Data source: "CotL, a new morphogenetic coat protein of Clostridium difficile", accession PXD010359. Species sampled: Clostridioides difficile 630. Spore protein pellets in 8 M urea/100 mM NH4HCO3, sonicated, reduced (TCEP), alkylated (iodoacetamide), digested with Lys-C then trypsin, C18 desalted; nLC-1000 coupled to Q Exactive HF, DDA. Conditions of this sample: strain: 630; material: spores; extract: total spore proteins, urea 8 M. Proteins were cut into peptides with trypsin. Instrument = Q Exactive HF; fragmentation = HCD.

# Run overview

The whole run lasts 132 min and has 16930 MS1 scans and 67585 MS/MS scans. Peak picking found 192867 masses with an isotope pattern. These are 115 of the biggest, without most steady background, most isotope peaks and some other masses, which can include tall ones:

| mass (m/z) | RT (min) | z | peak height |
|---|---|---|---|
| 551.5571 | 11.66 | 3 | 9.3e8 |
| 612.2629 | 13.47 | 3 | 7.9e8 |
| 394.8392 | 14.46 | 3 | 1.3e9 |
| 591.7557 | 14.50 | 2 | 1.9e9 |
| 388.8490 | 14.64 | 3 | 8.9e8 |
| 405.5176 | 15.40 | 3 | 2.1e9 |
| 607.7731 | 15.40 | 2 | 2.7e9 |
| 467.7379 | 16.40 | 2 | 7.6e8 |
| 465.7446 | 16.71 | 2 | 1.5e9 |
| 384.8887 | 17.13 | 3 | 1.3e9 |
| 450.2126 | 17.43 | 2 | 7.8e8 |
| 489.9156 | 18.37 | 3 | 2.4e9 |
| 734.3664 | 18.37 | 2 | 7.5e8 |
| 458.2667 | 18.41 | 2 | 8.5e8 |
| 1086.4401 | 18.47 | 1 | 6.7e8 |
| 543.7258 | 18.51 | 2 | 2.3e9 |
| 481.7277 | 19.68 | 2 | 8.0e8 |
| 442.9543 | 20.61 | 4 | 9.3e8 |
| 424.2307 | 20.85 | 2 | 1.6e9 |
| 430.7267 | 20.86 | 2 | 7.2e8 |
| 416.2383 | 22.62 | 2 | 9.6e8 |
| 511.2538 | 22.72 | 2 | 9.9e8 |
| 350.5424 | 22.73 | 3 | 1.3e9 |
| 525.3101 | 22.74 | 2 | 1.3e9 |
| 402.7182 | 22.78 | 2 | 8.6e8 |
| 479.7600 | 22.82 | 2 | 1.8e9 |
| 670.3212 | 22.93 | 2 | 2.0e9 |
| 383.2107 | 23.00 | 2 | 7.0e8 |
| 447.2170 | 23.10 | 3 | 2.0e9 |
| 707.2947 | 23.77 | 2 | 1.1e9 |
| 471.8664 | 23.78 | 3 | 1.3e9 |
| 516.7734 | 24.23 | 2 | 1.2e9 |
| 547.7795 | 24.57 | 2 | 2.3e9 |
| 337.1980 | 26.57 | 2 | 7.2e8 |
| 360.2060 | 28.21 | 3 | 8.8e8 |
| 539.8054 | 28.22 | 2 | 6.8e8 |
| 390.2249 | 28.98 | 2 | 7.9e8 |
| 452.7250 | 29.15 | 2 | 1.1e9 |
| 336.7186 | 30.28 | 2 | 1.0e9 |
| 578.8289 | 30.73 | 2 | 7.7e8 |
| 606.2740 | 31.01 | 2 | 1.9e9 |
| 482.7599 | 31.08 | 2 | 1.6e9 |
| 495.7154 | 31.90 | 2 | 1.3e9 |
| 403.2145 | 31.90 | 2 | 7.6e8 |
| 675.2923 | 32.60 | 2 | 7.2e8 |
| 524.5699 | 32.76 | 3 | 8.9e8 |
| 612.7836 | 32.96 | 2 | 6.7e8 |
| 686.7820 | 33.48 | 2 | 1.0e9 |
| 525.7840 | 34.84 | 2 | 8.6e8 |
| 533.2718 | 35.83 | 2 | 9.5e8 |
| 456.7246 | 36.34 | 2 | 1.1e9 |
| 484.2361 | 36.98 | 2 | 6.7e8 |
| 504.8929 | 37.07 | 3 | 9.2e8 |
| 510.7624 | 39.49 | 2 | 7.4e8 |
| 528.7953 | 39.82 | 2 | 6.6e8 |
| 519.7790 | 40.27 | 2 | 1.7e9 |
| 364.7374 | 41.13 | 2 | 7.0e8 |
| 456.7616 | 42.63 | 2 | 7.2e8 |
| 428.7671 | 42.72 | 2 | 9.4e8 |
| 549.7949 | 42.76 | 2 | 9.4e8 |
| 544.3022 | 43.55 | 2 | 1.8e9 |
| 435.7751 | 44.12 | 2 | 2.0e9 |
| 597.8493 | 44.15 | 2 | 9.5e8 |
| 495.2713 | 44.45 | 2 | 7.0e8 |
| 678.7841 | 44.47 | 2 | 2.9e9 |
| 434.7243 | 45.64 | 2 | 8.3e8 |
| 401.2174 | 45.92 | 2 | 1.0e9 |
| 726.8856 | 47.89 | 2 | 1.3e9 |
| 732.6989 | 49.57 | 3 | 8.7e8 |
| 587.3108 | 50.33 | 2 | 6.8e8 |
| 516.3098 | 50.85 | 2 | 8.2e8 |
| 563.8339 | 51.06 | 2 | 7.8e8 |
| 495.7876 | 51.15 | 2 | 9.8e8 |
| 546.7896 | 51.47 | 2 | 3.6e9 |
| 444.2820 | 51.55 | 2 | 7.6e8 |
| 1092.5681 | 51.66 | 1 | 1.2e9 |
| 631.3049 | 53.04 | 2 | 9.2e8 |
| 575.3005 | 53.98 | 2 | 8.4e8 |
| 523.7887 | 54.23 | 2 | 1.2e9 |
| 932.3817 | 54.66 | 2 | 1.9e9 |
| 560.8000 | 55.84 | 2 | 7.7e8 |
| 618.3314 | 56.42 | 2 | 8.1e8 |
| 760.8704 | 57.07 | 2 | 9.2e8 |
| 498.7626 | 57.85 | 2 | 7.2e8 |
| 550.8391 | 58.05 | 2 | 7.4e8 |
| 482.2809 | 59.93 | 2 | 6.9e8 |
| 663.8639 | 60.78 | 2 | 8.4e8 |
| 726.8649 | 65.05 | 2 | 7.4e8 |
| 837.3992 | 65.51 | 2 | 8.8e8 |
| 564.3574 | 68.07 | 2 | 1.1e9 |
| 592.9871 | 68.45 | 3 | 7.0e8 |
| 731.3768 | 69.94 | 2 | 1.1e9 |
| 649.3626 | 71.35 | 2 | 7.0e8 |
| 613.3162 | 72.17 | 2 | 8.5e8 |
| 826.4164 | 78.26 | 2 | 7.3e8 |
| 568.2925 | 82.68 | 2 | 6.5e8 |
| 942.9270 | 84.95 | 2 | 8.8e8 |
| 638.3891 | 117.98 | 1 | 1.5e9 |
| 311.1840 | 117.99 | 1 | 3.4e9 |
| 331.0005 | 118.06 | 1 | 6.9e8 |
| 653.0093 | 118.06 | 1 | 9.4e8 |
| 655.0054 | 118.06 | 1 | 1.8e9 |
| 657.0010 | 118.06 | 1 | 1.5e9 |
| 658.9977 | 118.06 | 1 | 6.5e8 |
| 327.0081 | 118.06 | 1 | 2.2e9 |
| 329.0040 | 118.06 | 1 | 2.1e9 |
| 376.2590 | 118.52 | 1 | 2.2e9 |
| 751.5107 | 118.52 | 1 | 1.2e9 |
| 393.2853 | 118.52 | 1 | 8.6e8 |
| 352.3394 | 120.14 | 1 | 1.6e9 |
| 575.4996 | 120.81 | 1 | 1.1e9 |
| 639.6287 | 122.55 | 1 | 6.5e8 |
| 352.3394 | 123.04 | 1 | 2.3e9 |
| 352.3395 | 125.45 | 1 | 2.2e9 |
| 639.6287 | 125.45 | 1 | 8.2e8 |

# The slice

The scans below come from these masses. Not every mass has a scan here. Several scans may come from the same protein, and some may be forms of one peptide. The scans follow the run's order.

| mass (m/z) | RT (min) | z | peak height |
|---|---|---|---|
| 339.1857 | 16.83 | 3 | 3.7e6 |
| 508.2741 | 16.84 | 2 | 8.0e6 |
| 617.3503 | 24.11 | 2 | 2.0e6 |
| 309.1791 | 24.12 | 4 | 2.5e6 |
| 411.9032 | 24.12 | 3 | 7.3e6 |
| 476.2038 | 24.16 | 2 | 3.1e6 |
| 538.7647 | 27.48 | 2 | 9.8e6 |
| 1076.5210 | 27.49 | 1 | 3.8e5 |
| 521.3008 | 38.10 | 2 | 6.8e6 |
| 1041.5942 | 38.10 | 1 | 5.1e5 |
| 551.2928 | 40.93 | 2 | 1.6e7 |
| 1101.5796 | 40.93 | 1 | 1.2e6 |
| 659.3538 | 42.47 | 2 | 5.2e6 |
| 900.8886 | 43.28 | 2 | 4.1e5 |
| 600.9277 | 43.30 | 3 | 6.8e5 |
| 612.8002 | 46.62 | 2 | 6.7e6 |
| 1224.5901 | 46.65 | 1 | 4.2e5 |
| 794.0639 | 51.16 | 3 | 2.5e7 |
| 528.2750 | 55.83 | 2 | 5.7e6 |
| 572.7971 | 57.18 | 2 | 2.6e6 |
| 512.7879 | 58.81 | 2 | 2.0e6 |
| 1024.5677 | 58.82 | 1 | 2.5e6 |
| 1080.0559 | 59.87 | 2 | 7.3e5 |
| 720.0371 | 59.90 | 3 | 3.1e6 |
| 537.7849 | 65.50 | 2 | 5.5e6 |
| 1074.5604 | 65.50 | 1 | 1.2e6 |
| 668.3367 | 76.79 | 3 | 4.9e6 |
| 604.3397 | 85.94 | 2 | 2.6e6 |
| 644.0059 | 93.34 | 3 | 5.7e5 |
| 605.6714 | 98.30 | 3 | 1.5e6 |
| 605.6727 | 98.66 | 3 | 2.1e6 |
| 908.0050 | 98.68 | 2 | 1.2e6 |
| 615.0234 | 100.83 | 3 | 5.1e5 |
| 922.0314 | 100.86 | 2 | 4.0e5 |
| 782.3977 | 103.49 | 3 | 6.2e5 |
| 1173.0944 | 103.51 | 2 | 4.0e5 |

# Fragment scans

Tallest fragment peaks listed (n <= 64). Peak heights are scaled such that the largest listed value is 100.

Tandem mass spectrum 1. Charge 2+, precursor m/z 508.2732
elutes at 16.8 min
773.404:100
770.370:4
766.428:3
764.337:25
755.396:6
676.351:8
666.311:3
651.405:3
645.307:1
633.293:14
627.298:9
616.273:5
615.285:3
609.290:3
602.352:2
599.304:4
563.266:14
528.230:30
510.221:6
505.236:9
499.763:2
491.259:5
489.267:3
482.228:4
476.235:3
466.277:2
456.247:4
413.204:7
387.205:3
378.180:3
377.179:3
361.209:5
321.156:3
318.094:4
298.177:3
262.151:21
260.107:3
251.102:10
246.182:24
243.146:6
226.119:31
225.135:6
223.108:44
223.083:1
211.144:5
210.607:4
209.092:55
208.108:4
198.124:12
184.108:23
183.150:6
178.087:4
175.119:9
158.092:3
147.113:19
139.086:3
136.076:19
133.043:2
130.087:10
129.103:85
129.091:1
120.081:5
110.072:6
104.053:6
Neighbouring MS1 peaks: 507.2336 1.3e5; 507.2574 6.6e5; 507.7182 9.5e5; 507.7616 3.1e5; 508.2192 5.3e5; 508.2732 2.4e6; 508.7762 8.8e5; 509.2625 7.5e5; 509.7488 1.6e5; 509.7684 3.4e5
Top candidate: NKPLSDDVK
Match confidence: 0.99
Alternative assignments: none close
Interpreted peaks: y1 +K at 147.113 | y2 +V at 246.182 | y3 +D at 361.209 | y4 +D at 476.235 | y5 +S at 563.266 | y6 +L at 676.351 | y7 +P at 773.404 | y7++ at 387.205 | b2 +NK at 243.146 | b7 at 770.370 | y1-H2O at 129.103 | y1-NH3 at 130.087 | y7-H2O at 755.396 | b2-H2O at 225.135 | b2-NH3 at 226.119 | b7-NH3++ at 377.179 | prec-NH3++ at 499.763 | int(PLS) at 298.177 | int(SDD) at 318.094 | int(PLSD) at 413.204 | int(PLSDD) at 528.230 | int(PLSDDV) at 627.298

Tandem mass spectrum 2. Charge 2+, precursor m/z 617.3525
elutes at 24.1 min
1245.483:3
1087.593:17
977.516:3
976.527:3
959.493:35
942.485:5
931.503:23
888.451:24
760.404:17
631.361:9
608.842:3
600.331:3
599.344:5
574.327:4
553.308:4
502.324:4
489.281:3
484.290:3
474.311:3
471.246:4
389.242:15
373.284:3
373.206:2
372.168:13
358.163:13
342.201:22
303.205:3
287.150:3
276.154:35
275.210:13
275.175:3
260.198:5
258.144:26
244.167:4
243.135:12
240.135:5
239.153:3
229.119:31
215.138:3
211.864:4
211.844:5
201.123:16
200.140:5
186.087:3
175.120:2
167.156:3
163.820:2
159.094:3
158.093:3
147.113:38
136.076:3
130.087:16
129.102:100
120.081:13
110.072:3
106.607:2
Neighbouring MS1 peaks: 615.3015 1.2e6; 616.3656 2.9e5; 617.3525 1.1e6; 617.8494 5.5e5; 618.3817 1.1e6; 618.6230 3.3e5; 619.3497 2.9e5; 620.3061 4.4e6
Top candidate: VRDLFEQAKK
Match confidence: 0.99
Alternative assignments: none close
Interpreted peaks: y1 +K at 147.113 | y2 +K at 275.210 | y4 +QA at 474.311 | b4 at 484.290 | b5 +F at 631.361 | b6 +E at 760.404 | b7 +Q at 888.451 | b8 +A at 959.493 | b9 +K at 1087.593 | y1-H2O at 129.102 | y1-NH3 at 130.087 | b2-NH3 at 239.153 | b8-NH3 at 942.485 | b8-H2O++ at 471.246 | a8 at 931.503 | prec-NH3++ at 608.842 | imm. F at 120.081

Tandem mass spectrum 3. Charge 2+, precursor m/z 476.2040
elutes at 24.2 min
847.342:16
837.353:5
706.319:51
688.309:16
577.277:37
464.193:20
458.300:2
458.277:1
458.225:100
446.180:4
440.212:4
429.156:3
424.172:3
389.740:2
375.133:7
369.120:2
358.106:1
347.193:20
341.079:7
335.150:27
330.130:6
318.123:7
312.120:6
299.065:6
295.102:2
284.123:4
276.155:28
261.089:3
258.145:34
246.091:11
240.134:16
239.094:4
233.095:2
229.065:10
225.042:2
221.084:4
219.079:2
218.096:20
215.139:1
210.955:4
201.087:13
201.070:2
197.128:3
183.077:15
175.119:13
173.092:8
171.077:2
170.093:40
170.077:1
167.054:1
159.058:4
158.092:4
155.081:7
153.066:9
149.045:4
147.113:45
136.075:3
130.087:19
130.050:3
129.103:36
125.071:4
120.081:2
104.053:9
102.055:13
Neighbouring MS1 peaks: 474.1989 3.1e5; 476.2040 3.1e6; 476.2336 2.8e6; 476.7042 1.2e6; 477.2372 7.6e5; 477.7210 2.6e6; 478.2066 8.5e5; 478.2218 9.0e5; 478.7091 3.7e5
Top candidate: NMEIEC(cam)R
Match confidence: 0.99
Alternative assignments: none close
Interpreted peaks: y1 +R at 175.119 | y2 +C(cam) at 335.150 | y3 +E at 464.193 | y4 +I at 577.277 | y5 +E at 706.319 | y6 +M at 837.353 | b2 +NM at 246.091 | b3 +E at 375.133 | y1-NH3 at 158.092 | y2-NH3 at 318.123 | y3-H2O at 446.180 | y5-H2O at 688.309 | b2-NH3 at 229.065 | b3-NH3 at 358.106 | a2 at 218.096 | imm. E at 102.055 | imm. M at 104.053

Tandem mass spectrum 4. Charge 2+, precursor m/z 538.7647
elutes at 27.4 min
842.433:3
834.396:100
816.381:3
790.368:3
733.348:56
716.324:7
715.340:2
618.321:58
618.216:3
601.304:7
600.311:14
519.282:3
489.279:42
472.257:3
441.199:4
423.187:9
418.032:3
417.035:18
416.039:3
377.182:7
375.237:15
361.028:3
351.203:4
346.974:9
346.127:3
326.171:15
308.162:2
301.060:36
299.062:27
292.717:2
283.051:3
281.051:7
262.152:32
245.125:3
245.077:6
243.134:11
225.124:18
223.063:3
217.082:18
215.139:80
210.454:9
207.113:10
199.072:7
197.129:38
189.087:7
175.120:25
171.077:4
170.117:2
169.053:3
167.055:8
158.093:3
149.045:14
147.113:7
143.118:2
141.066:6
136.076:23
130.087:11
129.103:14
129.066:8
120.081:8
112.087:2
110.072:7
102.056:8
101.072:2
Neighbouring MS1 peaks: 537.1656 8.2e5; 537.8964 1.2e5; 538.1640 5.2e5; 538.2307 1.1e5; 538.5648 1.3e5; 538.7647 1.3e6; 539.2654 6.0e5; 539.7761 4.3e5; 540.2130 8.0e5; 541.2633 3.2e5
Top candidate: ELTDENISR
Match confidence: 0.99
Alternative assignments: none close
Interpreted peaks: y1 +R at 175.120 | y2 +S at 262.152 | y3 +I at 375.237 | y4 +N at 489.279 | y5 +E at 618.321 | y6 +D at 733.348 | y7 +T at 834.396 | b2 +EL at 243.134 | y1-NH3 at 158.093 | y2-NH3 at 245.125 | y4-NH3 at 472.257 | y5-H2O at 600.311 | y6-H2O at 715.340 | y6-NH3 at 716.324 | y7-H2O at 816.381 | b2-H2O at 225.124 | b3-H2O at 326.171 | b4-H2O at 441.199 | a1 at 102.056 | a2 at 215.139 | int(TD-CO) at 189.087 | int(TD-H2O) at 199.072 | int(TD) at 217.082 | int(DE) at 245.077 | int(TDE) at 346.127 | imm. R-NH3 at 112.087

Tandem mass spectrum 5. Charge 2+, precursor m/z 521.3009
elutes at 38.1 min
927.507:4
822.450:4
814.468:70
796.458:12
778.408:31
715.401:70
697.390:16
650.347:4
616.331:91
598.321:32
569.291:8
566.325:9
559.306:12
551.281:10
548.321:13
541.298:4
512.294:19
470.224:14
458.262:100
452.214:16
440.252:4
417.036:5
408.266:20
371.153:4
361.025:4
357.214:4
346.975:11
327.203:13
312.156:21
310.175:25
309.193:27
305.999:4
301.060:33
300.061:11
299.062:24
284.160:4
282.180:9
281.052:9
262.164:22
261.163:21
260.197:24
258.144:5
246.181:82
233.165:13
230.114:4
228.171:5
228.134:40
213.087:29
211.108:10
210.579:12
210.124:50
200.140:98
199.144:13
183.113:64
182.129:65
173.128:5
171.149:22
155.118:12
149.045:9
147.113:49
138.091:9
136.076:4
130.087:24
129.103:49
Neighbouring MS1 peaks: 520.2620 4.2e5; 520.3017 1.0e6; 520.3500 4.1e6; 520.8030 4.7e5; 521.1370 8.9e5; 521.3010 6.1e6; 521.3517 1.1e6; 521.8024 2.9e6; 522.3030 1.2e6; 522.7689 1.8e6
Top candidate: QVVVGTPDVK
Match confidence: 0.99
Alternative assignments: none close
Interpreted peaks: y1 +K at 147.113 | y2 +V at 246.181 | y4 +PD at 458.262 | y5 +T at 559.306 | y6 +G at 616.331 | y7 +V at 715.401 | y8 +V at 814.468 | b2 +QV at 228.134 | b3 +V at 327.203 | y1-H2O at 129.103 | y1-NH3 at 130.087 | y2-H2O at 228.171 | y4-H2O at 440.252 | y5-H2O at 541.298 | y6-H2O at 598.321 | y7-H2O at 697.390 | y8-H2O at 796.458 | b2-H2O at 210.124 | b2-NH3 at 211.108 | b3-H2O at 309.193 | b3-NH3 at 310.175 | b4-H2O at 408.266 | b6-H2O at 566.325 | b8-H2O at 778.408 | a2 at 200.140 | prec-H2O++ at 512.294 | int(VV-CO) at 171.149 | int(VV) at 199.144 | int(PD) at 213.087 | int(VGT) at 258.144 | int(PDV) at 312.156 | int(VVGT) at 357.214

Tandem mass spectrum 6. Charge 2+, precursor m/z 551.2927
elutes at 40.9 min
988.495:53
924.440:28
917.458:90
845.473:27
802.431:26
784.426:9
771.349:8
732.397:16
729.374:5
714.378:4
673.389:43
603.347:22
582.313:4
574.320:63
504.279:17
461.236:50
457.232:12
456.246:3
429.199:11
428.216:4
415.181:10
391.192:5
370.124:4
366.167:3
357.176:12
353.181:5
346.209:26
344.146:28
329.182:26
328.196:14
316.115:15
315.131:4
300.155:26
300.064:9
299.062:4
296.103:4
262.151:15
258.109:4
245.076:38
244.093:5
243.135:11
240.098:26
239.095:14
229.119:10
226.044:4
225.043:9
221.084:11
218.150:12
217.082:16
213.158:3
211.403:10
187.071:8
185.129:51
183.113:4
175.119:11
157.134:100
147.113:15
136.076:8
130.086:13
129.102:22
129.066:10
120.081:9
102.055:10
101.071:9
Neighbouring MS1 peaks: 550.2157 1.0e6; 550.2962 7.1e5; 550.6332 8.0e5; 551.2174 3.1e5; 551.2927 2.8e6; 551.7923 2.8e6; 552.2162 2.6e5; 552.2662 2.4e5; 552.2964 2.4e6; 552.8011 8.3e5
Top candidate: LADEVLDQAK
Match confidence: 0.99
Alternative assignments: none close
Interpreted peaks: y1 +K at 147.113 | y2 +A at 218.150 | y3 +Q at 346.209 | y4 +D at 461.236 | y5 +L at 574.320 | y6 +V at 673.389 | y7 +E at 802.431 | y8 +D at 917.458 | y9 +A at 988.495 | b2 +LA at 185.129 | b3 +D at 300.155 | b4 +E at 429.199 | y1-H2O at 129.102 | y1-NH3 at 130.086 | y3-NH3 at 329.182 | y6-H2O++ at 328.196 | y7-H2O at 784.426 | a2 at 157.134 | int(AD) at 187.071 | int(VL) at 213.158 | int(DE-CO) at 217.082 | int(EV) at 229.119 | int(DQ) at 244.093 | int(DE) at 245.076 | int(DQA) at 315.131 | int(ADE) at 316.115 | int(DEV) at 344.146 | int(LDQ) at 357.176 | int(ADEV) at 415.181 | int(LDQA) at 428.216 | int(VLDQ) at 456.246 | int(DEVL) at 457.232 | imm. Q at 101.071 | imm. E at 102.055

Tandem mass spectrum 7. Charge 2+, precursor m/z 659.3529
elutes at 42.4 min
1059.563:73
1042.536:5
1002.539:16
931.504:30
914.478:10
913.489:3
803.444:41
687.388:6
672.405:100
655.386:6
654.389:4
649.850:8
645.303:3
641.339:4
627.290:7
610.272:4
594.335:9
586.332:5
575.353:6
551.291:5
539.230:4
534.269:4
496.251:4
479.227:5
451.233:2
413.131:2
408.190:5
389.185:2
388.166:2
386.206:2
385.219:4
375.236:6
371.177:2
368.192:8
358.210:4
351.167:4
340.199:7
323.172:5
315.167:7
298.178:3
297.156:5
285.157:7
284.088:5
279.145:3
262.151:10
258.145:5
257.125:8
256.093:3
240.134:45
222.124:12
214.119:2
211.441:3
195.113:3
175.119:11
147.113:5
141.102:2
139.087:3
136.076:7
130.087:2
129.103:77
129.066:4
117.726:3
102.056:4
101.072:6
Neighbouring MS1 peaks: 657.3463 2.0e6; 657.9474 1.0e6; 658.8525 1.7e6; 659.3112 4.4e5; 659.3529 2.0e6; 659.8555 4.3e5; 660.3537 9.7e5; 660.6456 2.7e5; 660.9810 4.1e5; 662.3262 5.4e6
Top candidate: unknown

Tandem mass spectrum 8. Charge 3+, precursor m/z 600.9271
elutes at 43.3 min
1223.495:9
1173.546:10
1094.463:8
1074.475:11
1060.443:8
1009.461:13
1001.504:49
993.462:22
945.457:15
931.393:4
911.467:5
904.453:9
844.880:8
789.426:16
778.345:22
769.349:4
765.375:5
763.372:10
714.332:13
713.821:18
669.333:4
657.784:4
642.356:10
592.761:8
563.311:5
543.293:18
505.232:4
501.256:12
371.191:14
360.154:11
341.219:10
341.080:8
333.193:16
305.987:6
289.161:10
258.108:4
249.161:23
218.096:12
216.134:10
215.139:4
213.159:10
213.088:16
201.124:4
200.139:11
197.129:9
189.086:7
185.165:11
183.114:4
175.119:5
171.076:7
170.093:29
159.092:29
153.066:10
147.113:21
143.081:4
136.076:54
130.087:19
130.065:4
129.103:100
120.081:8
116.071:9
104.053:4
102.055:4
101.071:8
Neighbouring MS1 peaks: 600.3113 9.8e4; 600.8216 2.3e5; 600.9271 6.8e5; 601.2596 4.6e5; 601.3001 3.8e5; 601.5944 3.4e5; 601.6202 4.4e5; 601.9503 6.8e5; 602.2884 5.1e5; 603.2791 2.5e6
Top candidate: NMEIEC(cam)RNEEYWK
Match confidence: 0.90
Alternative assignments: none close
Interpreted peaks: y1 +K at 147.113 | y2 +W at 333.193 | y8++ at 592.761 | y10++ +IE at 713.821 | y11++ +E at 778.345 | y1-H2O at 129.103 | y1-NH3 at 130.087 | y11-H2O++ at 769.349 | a2 at 218.096 | imm. E at 102.055 | imm. M at 104.053 | imm. Y at 136.076 | imm. W at 159.092

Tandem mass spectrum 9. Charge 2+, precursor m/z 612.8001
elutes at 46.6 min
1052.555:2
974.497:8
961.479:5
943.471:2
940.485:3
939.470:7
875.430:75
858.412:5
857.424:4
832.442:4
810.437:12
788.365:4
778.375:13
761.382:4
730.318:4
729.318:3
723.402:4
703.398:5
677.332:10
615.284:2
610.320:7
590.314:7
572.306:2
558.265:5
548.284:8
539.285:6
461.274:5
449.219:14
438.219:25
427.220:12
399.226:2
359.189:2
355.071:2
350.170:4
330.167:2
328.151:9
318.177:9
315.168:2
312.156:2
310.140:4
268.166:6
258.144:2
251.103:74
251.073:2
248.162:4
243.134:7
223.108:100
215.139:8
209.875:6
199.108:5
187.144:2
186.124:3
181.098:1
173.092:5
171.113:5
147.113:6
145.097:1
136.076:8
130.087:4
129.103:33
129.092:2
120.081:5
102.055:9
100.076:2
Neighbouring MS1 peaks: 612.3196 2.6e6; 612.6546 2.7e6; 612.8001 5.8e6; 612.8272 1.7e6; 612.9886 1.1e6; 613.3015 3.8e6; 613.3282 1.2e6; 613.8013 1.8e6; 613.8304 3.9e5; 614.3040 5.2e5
Top candidate: SYVPTEVMGNK
Match confidence: 0.99
Alternative assignments: none close
Interpreted peaks: y1 +K at 147.113 | y3 +GN at 318.177 | y4 +M at 449.219 | y5 +V at 548.284 | y6 +E at 677.332 | y7 +T at 778.375 | y8 +P at 875.430 | y8++ at 438.219 | y9 +V at 974.497 | b2 +SY at 251.103 | b3 +V at 350.170 | y1-H2O at 129.103 | y1-NH3 at 130.087 | y8-H2O at 857.424 | a2 at 223.108 | int(PT-CO) at 171.113 | int(PT-H2O) at 181.098 | int(PT) at 199.108 | int(PTE-H2O) at 310.140 | int(TEV-H2O) at 312.156 | int(PTE) at 328.151 | int(TEV) at 330.167 | int(VPTE) at 427.220 | int(PTEVMG) at 615.284 | imm. E at 102.055 | imm. Y at 136.076
Probable co-eluting peptide: IKENFELEEIEGKEK/3 at m/z 612.32, with y4 at 461.274 | y5 at 590.314 | y6 at 703.398 | b6 at 761.382 | y7 at 832.442 | y8 at 961.479

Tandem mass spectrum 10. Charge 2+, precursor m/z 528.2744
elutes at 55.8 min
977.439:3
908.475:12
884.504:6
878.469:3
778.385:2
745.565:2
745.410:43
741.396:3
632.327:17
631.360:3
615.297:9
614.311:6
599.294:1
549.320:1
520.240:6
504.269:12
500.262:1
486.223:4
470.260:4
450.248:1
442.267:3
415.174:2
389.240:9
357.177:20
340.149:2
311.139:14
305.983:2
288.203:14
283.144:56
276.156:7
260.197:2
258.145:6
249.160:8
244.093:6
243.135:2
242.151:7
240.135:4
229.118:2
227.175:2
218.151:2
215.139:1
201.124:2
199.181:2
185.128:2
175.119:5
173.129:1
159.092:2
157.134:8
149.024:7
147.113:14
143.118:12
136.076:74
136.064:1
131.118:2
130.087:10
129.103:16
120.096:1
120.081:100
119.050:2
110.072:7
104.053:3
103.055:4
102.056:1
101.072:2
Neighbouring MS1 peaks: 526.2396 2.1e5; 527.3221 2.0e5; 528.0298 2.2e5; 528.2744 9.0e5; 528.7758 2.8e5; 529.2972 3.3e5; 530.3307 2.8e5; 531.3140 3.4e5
Top candidate: FYIQDIEK
Match confidence: 0.99
Alternative assignments: none close
Interpreted peaks: y1 +K at 147.113 | y2 +E at 276.156 | y3 +I at 389.240 | y4 +D at 504.269 | y5 +Q at 632.327 | y6 +I at 745.410 | y7 +Y at 908.475 | b2 +FY at 311.139 | y1-H2O at 129.103 | y1-NH3 at 130.087 | y2-H2O at 258.145 | y5-H2O at 614.311 | y5-NH3 at 615.297 | a2 at 283.144 | int(DI-CO) at 201.124 | int(IE-CO) at 215.139 | int(DI) at 229.118 | int(IQ) at 242.151 | int(IE) at 243.135 | int(QD) at 244.093 | int(IQD) at 357.177 | int(IQDI) at 470.260 | int(QDIE) at 486.223 | int(YIQD) at 520.240 | imm. Q at 101.072 | imm. E at 102.056 | imm. F at 120.081 | imm. Y at 136.076

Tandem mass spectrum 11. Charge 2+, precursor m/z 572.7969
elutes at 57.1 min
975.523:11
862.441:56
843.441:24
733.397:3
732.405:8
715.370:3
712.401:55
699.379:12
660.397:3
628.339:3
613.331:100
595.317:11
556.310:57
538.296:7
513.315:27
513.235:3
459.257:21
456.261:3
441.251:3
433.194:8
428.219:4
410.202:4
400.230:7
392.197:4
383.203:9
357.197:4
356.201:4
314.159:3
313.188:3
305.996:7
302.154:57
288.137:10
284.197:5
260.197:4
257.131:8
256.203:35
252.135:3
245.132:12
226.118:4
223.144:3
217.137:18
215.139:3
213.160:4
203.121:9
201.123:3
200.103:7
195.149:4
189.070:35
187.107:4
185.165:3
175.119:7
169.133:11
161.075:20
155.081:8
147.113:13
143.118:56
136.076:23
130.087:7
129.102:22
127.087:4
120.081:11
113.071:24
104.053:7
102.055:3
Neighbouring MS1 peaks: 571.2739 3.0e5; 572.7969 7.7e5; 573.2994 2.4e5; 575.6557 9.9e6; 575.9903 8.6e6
Top candidate: GMLMVGPPGTGK
Match confidence: 0.99
Alternative assignments: none close
Interpreted peaks: y1 +K at 147.113 | y5 at 459.257 | y6 +P at 556.310 | y7 +G at 613.331 | y8 +V at 712.401 | y9 +M at 843.441 | b2 +GM at 189.070 | b3 +L at 302.154 | b4 +M at 433.194 | y1-H2O at 129.102 | y1-NH3 at 130.087 | y2-NH3 at 187.107 | y5-H2O at 441.251 | y6-H2O at 538.296 | y7-H2O at 595.317 | a2 at 161.075 | int(GP-CO) at 127.087 | int(GP) at 155.081 | int(ML-CO) at 217.137 | int(ML) at 245.132 | int(GPP) at 252.135 | int(MVG) at 288.137 | int(PPGTG) at 410.202 | imm. M at 104.053

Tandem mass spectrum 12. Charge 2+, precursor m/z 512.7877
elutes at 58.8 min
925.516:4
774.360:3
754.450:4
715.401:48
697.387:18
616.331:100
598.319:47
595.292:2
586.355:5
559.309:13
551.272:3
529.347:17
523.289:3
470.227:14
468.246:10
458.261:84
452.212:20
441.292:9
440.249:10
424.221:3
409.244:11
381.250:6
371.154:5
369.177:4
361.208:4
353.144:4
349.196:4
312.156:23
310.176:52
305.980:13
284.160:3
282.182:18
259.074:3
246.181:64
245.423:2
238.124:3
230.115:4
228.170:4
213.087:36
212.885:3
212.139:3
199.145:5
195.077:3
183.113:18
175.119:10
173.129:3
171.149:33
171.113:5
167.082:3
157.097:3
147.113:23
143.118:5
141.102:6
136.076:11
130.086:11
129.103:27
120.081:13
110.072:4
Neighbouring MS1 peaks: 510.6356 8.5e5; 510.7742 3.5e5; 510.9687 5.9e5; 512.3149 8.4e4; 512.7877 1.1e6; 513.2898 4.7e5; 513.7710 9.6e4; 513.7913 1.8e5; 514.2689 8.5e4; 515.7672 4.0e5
Against scan 5, this peptide measures about 17.03 Da lighter. The peaks in common include scan 5's y1, y2, y4, y5, y6 and y7. Shifted by that mass: that scan's b3 to 310.176.
Top candidate: (pyro)-QVVVGTPDVK
Match confidence: 0.99
Alternative assignments: none close
Interpreted peaks: y1 +K at 147.113 | y2 +V at 246.181 | y3 +D at 361.208 | y4 +P at 458.261 | y5 +T at 559.309 | y6 +G at 616.331 | y7 +V at 715.401 | b3 +(pyro)-QVV at 310.176 | b4 +V at 409.244 | y1-H2O at 129.103 | y1-NH3 at 130.086 | y2-H2O at 228.170 | y4-H2O at 440.249 | y6-H2O at 598.319 | y7-H2O at 697.387 | y7-H2O++ at 349.196 | a2 at 183.113 | a3 at 282.182 | a4 at 381.250 | int(VG) at 157.097 | int(VV-CO) at 171.149 | int(VV) at 199.145 | int(PD) at 213.087 | int(PDV) at 312.156 | int(GTPD) at 371.154

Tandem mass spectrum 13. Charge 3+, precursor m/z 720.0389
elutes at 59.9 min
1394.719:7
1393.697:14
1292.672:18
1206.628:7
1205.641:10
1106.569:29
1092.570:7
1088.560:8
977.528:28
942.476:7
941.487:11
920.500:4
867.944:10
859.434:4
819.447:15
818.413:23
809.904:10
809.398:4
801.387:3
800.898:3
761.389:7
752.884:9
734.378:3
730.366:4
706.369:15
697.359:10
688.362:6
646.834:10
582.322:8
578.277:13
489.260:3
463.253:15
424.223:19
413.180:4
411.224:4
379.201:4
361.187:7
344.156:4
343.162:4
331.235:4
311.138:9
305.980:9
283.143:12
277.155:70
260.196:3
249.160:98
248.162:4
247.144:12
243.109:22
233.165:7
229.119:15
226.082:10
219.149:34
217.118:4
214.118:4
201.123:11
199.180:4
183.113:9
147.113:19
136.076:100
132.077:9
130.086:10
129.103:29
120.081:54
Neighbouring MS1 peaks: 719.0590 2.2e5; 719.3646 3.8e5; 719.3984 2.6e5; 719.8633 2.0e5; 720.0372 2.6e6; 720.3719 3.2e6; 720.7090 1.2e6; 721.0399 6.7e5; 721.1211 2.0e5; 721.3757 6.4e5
Top candidate: LYFVNQTSVEGTIKDTNTK
Match confidence: 0.99
Alternative assignments: none close
Interpreted peaks: y1 +K at 147.113 | y2 +T at 248.162 | y4 +TN at 463.253 | y5 +D at 578.277 | y6 +K at 706.369 | y7 +I at 819.447 | y8 +T at 920.500 | y9 +G at 977.528 | y9++ at 489.260 | y10 +E at 1106.569 | y11 +V at 1205.641 | y12 +S at 1292.672 | y12++ at 646.834 | y13 +T at 1393.697 | y13++ at 697.359 | y14++ +Q at 761.389 | y15++ +N at 818.413 | y16++ +V at 867.944 | y17++ +F at 941.487 | b2 +LY at 277.155 | b3 +F at 424.223 | y1-H2O at 129.103 | y1-NH3 at 130.086 | y6-H2O at 688.362 | y10-H2O at 1088.560 | y14-NH3++ at 752.884 | y15-H2O++ at 809.398 | y15-NH3++ at 809.904 | y16-NH3++ at 859.434 | a2 at 249.160 | int(VE-CO) at 201.123 | int(VN) at 214.118 | int(FV-CO) at 219.149 | int(VE) at 229.119 | int(NQ) at 243.109 | int(FV) at 247.144 | int(YF-CO) at 283.143 | int(YF) at 311.138 | int(NQT) at 344.156 | int(FVN) at 361.187 | imm. F at 120.081 | imm. Y at 136.076

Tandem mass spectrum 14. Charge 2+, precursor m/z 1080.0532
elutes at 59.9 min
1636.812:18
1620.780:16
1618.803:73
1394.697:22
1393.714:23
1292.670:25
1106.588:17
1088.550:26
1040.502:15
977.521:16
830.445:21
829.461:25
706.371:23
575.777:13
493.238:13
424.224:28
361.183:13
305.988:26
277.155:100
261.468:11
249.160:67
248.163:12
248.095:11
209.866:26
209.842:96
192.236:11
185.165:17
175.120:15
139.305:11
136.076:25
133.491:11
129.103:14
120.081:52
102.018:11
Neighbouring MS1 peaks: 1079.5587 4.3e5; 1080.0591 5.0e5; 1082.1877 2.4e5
Top candidate: LYFVNQTSVEGTIKDTNTK isolated at M+1
Match confidence: 0.70
Alternative assignments: LYFVN(deam)QTSVEGTIKDTNTK 0.15; LYFVNQ(deam)TSVEGTIKDTNTK 0.05
Deamidation and a 13C precursor both add about 1 Da.
Interpreted peaks (top candidate): y2 +TK at 248.163 | y6 at 706.371 | y9 +GTI at 977.521 | y10 +E at 1106.588 | y12 +SV at 1292.670 | y13 +T at 1393.714 | b2 +LY at 277.155 | b3 +F at 424.224 | y1-H2O at 129.103 | y10-H2O at 1088.550 | y15-NH3 at 1618.803 | a2 at 249.160 | imm. F at 120.081 | imm. Y at 136.076

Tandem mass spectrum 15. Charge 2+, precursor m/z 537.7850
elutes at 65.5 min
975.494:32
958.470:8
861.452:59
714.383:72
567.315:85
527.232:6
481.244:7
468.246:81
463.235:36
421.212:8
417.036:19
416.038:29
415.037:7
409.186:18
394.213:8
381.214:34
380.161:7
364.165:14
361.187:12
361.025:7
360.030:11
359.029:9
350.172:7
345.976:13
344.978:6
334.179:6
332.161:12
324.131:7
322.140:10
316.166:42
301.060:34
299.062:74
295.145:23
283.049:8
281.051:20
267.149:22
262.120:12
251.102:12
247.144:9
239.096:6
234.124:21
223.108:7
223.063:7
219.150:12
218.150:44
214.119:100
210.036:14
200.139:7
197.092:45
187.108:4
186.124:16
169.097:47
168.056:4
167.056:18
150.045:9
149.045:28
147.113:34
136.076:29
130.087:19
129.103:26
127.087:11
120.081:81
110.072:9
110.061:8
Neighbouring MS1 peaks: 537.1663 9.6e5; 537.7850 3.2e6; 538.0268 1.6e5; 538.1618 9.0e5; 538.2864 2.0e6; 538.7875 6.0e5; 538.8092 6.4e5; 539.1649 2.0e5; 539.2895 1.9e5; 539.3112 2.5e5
Top candidate: VNFFVSYAK
Match confidence: 0.99
Alternative assignments: none close
Interpreted peaks: y1 +K at 147.113 | y2 +A at 218.150 | y3 +Y at 381.214 | y4 +S at 468.246 | y5 +V at 567.315 | y6 +F at 714.383 | y7 +F at 861.452 | y8 +N at 975.494 | b2 +VN at 214.119 | b3 +F at 361.187 | y1-H2O at 129.103 | y1-NH3 at 130.087 | y2-H2O at 200.139 | y8-NH3 at 958.470 | b2-NH3 at 197.092 | a2 at 186.124 | int(VS-H2O) at 169.097 | int(VS) at 187.108 | int(FV-CO) at 219.150 | int(SY-CO) at 223.108 | int(NF-CO) at 234.124 | int(FV) at 247.144 | int(SY) at 251.102 | int(NF) at 262.120 | int(FF-CO) at 267.149 | int(FF) at 295.145 | int(FVS-H2O) at 316.166 | int(SYA) at 322.140 | int(VSY-H2O) at 332.161 | int(FVS) at 334.179 | int(VSY) at 350.172 | int(FFV) at 394.213 | int(NFF) at 409.186 | int(VSYA) at 421.212 | int(FFVS) at 481.244 | imm. F at 120.081 | imm. Y at 136.076

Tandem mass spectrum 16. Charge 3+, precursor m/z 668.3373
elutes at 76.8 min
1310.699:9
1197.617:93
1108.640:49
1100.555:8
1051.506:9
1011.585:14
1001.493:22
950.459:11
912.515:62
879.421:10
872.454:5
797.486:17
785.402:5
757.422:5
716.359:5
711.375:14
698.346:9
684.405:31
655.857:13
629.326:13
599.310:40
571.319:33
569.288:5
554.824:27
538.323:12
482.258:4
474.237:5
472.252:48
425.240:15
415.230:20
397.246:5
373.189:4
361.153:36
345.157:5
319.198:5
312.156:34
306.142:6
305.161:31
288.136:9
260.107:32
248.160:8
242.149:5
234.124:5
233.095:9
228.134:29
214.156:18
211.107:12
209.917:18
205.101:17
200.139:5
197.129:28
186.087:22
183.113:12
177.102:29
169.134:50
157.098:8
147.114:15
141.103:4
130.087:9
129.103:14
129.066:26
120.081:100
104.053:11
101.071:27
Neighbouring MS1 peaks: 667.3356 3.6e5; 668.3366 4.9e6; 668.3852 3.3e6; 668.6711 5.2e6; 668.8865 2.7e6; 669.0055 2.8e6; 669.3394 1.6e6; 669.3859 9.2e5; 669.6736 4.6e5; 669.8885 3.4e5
Top candidate: AGGFTMQLPVEDKFYATK
Match confidence: 0.99
Alternative assignments: none close
Interpreted peaks: y1 +K at 147.114 | y2 +T at 248.160 | y3 +A at 319.198 | y4 +Y at 482.258 | y5 +F at 629.326 | y6 +K at 757.422 | y7 +D at 872.454 | y8 +E at 1001.493 | y9 +V at 1100.555 | y10 +P at 1197.617 | y10++ at 599.310 | y11 +L at 1310.699 | y11++ at 655.857 | y13++ +MQ at 785.402 | b2 +AG at 129.066 | b3 +G at 186.087 | y1-H2O at 129.103 | y1-NH3 at 130.087 | y12-NH3++ at 711.375 | a2 at 101.071 | int(TMQ) at 361.153 | int(MQL) at 373.189 | int(TMQL) at 474.237 | int(PVEDKF) at 716.359 | imm. M at 104.053 | imm. F at 120.081
Probable co-eluting peptide: INPVDIIVGPGNK/2 at m/z 668.39, with b2 at 228.134 | y4 at 415.230 | y5 at 472.252 | y6 at 571.319 | y7 at 684.405 | y8 at 797.486 | y9 at 912.515 | y10 at 1011.585 | y11 at 1108.640

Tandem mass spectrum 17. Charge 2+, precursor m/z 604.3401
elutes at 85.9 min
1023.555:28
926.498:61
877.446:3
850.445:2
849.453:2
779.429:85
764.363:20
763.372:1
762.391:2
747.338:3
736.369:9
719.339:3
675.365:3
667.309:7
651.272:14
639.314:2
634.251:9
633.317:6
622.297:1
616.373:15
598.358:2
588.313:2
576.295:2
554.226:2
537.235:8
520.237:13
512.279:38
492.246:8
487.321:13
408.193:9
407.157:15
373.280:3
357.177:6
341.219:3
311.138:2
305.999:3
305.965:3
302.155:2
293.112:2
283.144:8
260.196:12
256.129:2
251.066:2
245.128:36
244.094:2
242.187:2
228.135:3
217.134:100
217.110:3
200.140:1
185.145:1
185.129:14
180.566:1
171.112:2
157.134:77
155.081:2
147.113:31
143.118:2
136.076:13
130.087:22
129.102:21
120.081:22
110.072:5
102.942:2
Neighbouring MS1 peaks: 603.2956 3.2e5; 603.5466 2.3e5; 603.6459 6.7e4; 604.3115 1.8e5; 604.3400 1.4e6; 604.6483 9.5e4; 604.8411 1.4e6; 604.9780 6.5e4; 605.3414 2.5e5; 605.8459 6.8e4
Top candidate: AIPFYENLLK
Match confidence: 0.99
Alternative assignments: none close
Interpreted peaks: y1 +K at 147.113 | y2 +L at 260.196 | y3 +L at 373.280 | y4 +N at 487.321 | y5 +E at 616.373 | y6 +Y at 779.429 | y7 +F at 926.498 | y8 +P at 1023.555 | y8++ at 512.279 | b2 +AI at 185.129 | y1-H2O at 129.102 | y1-NH3 at 130.087 | y2-H2O at 242.187 | y5-H2O at 598.358 | y6-NH3 at 762.391 | a2 at 157.134 | int(NL-CO) at 200.140 | int(PF-CO) at 217.134 | int(NL) at 228.135 | int(EN) at 244.094 | int(PF) at 245.128 | int(FY-CO) at 283.144 | int(YE) at 293.112 | int(FY) at 311.138 | int(NLL) at 341.219 | int(ENL) at 357.177 | int(YEN) at 407.157 | int(PFY) at 408.193 | int(YENL) at 520.237 | int(PFYE) at 537.235 | int(FYEN) at 554.226 | int(PFYEN) at 651.272 | int(PFYENL) at 764.363 | imm. F at 120.081 | imm. Y at 136.076

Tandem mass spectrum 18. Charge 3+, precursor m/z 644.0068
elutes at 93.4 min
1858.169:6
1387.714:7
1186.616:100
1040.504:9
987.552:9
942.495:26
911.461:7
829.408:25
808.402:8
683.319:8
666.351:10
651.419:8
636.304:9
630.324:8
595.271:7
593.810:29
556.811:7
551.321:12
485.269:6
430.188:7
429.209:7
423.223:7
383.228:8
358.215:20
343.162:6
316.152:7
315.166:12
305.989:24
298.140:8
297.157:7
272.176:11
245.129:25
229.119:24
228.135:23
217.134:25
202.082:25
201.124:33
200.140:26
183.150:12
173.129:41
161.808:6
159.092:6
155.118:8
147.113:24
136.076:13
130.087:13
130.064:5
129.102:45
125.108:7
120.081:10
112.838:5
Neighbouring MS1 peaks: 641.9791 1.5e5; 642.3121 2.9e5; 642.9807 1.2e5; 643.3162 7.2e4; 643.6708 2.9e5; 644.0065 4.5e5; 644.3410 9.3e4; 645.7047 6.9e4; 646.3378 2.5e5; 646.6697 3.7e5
Top candidate: LSNLDSIPFLYDKFEK isolated at M+1
Match confidence: 0.99
Alternative assignments: none close
Interpreted peaks: y1 +K at 147.113 | y3 +FE at 423.223 | y4 +K at 551.321 | y5 +D at 666.351 | y6 +Y at 829.408 | y7 +L at 942.495 | y9 +PF at 1186.616 | y9++ at 593.810 | b2 +LS at 201.124 | b3 +N at 315.166 | y1-H2O at 129.102 | y1-NH3 at 130.087 | b3-H2O at 297.157 | b3-NH3 at 298.140 | a2 at 173.129 | int(NL-CO) at 200.140 | int(SN) at 202.082 | int(PF-CO) at 217.134 | int(NL) at 228.135 | int(LD) at 229.119 | int(PF) at 245.129 | int(LDS) at 316.152 | int(NLD) at 343.162 | int(IPF) at 358.215 | int(PFLYD) at 636.304 | imm. F at 120.081 | imm. Y at 136.076

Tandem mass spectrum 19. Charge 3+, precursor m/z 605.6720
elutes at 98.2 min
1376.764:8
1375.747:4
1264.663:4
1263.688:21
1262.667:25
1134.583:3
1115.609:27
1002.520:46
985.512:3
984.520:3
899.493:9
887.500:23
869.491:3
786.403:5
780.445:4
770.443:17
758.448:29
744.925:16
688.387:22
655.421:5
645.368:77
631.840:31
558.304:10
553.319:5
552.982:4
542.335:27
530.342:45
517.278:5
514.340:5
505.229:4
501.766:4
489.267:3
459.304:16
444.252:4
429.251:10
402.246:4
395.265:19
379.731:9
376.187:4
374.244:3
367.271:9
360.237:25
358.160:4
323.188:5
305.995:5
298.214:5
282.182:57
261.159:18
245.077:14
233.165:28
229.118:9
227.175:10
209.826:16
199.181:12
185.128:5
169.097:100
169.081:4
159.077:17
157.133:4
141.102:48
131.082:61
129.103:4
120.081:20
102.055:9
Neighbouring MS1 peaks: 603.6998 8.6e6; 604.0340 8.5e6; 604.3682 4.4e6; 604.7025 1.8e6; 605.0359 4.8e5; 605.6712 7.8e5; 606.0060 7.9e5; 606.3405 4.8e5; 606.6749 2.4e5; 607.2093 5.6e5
Top candidate: SAPAIIFIDEIDAVGRK
Match confidence: 0.99
Alternative assignments: none close
Interpreted peaks: y3 +GRK at 360.237 | y4 +V at 459.304 | y5 +A at 530.342 | y6 +D at 645.368 | y6++ at 323.188 | y7 +I at 758.448 | y7++ at 379.731 | y8 +E at 887.500 | y8++ at 444.252 | y9 +D at 1002.520 | y9++ at 501.766 | y10 +I at 1115.609 | y10++ at 558.304 | y11 +F at 1262.667 | y11++ at 631.840 | y12 +I at 1375.747 | y12++ at 688.387 | y13++ +I at 744.925 | y14++ +A at 780.445 | y15+++ +P at 552.982 | b2 +SA at 159.077 | y1-H2O at 129.103 | y8-H2O at 869.491 | y9-H2O at 984.520 | a2 at 131.082 | int(AP-CO) at 141.102 | int(AI-CO) at 157.133 | int(AP) at 169.097 | int(AI) at 185.128 | int(II-CO) at 199.181 | int(II) at 227.175 | int(ID) at 229.118 | int(IF-CO) at 233.165 | int(DE) at 245.077 | int(IF) at 261.159 | int(PAI) at 282.182 | int(AII) at 298.214 | int(IDE) at 358.160 | int(IIF) at 374.244 | int(FID) at 376.187 | int(PAII) at 395.265 | int(FIDE) at 505.229 | int(PAIIF) at 542.335 | int(PAIIFI) at 655.421 | imm. E at 102.055 | imm. F at 120.081 | y15+++ isotope at 553.319

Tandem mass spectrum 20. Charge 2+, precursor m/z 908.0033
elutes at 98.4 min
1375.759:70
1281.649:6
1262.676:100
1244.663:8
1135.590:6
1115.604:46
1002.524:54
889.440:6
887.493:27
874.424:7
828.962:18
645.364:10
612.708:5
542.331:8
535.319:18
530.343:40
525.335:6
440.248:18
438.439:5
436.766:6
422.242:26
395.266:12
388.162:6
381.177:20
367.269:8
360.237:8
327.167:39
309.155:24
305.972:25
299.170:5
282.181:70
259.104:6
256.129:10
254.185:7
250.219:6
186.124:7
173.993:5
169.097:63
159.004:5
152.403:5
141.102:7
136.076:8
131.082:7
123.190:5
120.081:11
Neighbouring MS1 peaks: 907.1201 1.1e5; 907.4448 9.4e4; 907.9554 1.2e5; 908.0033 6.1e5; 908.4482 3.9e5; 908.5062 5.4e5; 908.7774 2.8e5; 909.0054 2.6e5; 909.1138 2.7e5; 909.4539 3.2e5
Same neutral mass as scan 19, at another charge and at about the same time. The peaks in common include scan 19's y3, y5, y6, y8, y9, y10, y11 and y12.
Top candidate: SAPAIIFIDEIDAVGRK
Match confidence: 0.99
Alternative assignments: none close
Interpreted peaks: y3 +GRK at 360.237 | y5 +AV at 530.343 | y6 +D at 645.364 | y8 +EI at 887.493 | y9 +D at 1002.524 | y10 +I at 1115.604 | y11 +F at 1262.676 | y12 +I at 1375.759 | y15++ +PAI at 828.962 | b3 +SAP at 256.129 | b4 +A at 327.167 | b5 +I at 440.248 | y11-H2O at 1244.663 | b4-H2O at 309.155 | b5-H2O at 422.242 | b6-H2O at 535.319 | a2 at 131.082 | a4 at 299.170 | int(AP-CO) at 141.102 | int(AP) at 169.097 | int(PAI) at 282.181 | int(PAII) at 395.266 | int(PAIIF) at 542.331 | imm. F at 120.081

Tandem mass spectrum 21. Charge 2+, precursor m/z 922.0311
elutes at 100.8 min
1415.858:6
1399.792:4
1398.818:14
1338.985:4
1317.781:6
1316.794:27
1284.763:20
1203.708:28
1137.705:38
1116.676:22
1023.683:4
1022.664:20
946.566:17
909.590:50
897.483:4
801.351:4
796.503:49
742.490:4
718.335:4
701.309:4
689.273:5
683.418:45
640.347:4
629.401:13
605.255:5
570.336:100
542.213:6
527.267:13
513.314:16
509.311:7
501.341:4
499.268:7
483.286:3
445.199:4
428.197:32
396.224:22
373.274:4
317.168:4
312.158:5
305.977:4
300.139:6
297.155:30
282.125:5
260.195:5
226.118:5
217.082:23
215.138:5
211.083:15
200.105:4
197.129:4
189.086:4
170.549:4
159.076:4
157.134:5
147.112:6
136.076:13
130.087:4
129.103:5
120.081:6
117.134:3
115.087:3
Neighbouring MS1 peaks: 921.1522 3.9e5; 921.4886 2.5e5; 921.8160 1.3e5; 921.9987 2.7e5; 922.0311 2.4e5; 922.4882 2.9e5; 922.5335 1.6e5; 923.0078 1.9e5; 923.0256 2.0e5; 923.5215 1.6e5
Top candidate: MPAQVLSGIGFLGAGAILK
Match confidence: 0.99
Alternative assignments: none close
Interpreted peaks: y1 +K at 147.112 | y2 +L at 260.195 | y3 +I at 373.274 | y5 +GA at 501.341 | y7 +GA at 629.401 | y8 +L at 742.490 | y10 +GF at 946.566 | y12 +GI at 1116.676 | y13 +S at 1203.708 | y14 +L at 1316.794 | y15 +V at 1415.858 | b3 +MPA at 300.139 | b4 +Q at 428.197 | b5 +V at 527.267 | b6 +L at 640.347 | b9 +SGI at 897.483 | y1-H2O at 129.103 | y1-NH3 at 130.087 | y15-NH3 at 1398.818 | b3-H2O at 282.125 | a5 at 499.268 | int(AGA) at 200.105 | int(PAQ) at 297.155 | int(PAQV) at 396.224 | int(PAQVL) at 509.311 | imm. F at 120.081
Probable co-eluting peptide: SELDNFDILLLGPQLR/2 at m/z 922.00, with b2 at 217.082 | y4 at 513.314 | y5 at 570.336 | y6 at 683.418 | y7 at 796.503 | y8 at 909.590 | y9 at 1022.664 | y10 at 1137.705 | y11 at 1284.763

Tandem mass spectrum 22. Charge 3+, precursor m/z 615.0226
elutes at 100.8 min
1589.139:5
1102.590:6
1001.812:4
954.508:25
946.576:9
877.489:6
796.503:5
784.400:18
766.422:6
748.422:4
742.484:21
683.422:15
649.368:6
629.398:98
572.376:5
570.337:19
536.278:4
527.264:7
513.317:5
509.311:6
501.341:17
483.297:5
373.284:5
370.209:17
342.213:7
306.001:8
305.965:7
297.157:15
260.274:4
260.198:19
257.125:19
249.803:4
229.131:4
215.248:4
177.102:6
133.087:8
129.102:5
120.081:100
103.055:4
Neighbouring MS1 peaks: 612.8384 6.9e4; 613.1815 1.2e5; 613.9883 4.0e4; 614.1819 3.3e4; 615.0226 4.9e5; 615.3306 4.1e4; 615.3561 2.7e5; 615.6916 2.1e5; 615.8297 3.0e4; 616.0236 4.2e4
The same neutral mass as scan 21, at another charge and at about the same time. Shared peaks include that scan's b5, y2, y3, y5, y7, y8 and y10.
Top candidate: MPAQVLSGIGFLGAGAILK
Match confidence: 0.99
Alternative assignments: none close
Interpreted peaks: y2 +LK at 260.198 | y3 +I at 373.284 | y5 +GA at 501.341 | y6 +A at 572.376 | y7 +G at 629.398 | y8 +L at 742.484 | y10 +GF at 946.576 | b5 at 527.264 | b8 +LSG at 784.400 | b10 +IG at 954.508 | y1-H2O at 129.102 | int(GAGA) at 257.125 | int(PAQ) at 297.157 | int(PAQVL) at 509.311 | imm. F at 120.081

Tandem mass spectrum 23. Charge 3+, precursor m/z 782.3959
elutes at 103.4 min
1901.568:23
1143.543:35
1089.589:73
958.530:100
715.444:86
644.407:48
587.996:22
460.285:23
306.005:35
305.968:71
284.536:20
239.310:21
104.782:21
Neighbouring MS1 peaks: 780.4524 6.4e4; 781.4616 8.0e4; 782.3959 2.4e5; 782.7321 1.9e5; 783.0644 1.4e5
Top candidate: TPGFTPADIENLMNEAAILTAR
Match confidence: 0.90
Alternative assignments: none close
Interpreted peaks: y4 at 460.285 | y6 +AI at 644.407 | y7 +A at 715.444 | y9 +NE at 958.530

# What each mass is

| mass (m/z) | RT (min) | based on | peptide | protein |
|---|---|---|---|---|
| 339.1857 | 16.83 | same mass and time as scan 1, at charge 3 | NKPLSDDVK | ftsH2 |
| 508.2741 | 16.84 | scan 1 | NKPLSDDVK | ftsH2 |
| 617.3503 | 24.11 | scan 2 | VRDLFEQAKK | ftsH2 |
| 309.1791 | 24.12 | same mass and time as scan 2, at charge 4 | VRDLFEQAKK | ftsH2 |
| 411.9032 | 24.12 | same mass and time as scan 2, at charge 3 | VRDLFEQAKK | ftsH2 |
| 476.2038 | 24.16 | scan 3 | NMEIEC(cam)R | Magnesium transport ATPase, MgtC/SapB family (Q180B3) |
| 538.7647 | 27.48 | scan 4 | ELTDENISR | ftsH2 |
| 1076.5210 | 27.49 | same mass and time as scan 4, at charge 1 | ELTDENISR | ftsH2 |
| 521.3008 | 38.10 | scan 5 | QVVVGTPDVK | ftsH2 |
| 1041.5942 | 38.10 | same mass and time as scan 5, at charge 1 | QVVVGTPDVK | ftsH2 |
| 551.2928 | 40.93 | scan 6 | LADEVLDQAK | ftsH2 |
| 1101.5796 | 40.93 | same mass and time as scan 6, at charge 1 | LADEVLDQAK | ftsH2 |
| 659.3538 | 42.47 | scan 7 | no label | - |
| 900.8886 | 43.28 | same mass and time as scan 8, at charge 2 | NMEIEC(cam)RNEEYWK | Magnesium transport ATPase, MgtC/SapB family (Q180B3) |
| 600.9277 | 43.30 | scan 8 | NMEIEC(cam)RNEEYWK | Magnesium transport ATPase, MgtC/SapB family (Q180B3) |
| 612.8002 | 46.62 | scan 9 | SYVPTEVMGNK | ftsH2 |
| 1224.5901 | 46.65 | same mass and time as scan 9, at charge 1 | SYVPTEVMGNK | ftsH2 |
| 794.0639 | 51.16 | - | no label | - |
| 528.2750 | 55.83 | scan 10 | FYIQDIEK | Dioxygenase (Q188P2) |
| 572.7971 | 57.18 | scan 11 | GMLMVGPPGTGK | ftsH2 |
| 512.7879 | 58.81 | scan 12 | (pyro)-QVVVGTPDVK | ftsH2 |
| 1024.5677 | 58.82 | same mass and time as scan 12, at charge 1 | (pyro)-QVVVGTPDVK | ftsH2 |
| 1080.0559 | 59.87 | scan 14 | LYFVNQTSVEGTIKDTNTK isolated at M+1 (uncertain) | ftsH2 |
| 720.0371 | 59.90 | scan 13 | LYFVNQTSVEGTIKDTNTK | ftsH2 |
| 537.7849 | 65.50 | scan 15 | VNFFVSYAK | Magnesium transport ATPase, MgtC/SapB family (Q180B3) |
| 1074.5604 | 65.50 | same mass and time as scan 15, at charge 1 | VNFFVSYAK | Magnesium transport ATPase, MgtC/SapB family (Q180B3) |
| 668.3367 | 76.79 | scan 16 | AGGFTMQLPVEDKFYATK | ftsH2 |
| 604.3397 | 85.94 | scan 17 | AIPFYENLLK | Dioxygenase (Q188P2) |
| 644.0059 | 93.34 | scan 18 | LSNLDSIPFLYDKFEK isolated at M+1 | Magnesium transport ATPase, MgtC/SapB family (Q180B3) |
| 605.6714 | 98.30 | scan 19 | SAPAIIFIDEIDAVGRK | ftsH2 |
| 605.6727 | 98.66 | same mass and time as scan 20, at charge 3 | SAPAIIFIDEIDAVGRK | ftsH2 |
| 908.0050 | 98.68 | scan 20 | SAPAIIFIDEIDAVGRK | ftsH2 |
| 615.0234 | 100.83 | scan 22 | MPAQVLSGIGFLGAGAILK | Magnesium transport ATPase, MgtC/SapB family (Q180B3) |
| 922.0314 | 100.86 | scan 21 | MPAQVLSGIGFLGAGAILK | Magnesium transport ATPase, MgtC/SapB family (Q180B3) |
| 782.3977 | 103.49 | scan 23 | TPGFTPADIENLMNEAAILTAR | ftsH2 |
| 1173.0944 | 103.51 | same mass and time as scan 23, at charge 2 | TPGFTPADIENLMNEAAILTAR | ftsH2 |

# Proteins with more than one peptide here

- Scans 1, 2, 4, 5, 6, 9, 11, 12, 13, 14, 16, 19, 20 and 23: 11 peptides of ATP-dependent zinc metalloprotease FtsH (ftsH2, Q181G0). These scans cover residues 51-78, 81-101, 206-217, 252-278, 335-344, 356-364, 372-393 and 461-478 of its 664 residues.
- Scans 3, 8, 15, 18, 21 and 22: 5 peptides of Magnesium transport ATPase, MgtC/SapB family (CD630_32700, Q180B3). These scans cover residues 71-89, 154-169 and 176-197 of its 221 residues.
- Scans 10 and 17: 2 peptides of Dioxygenase (CD630_04510, Q188P2). These scans cover residues 10-27 of its 120 residues.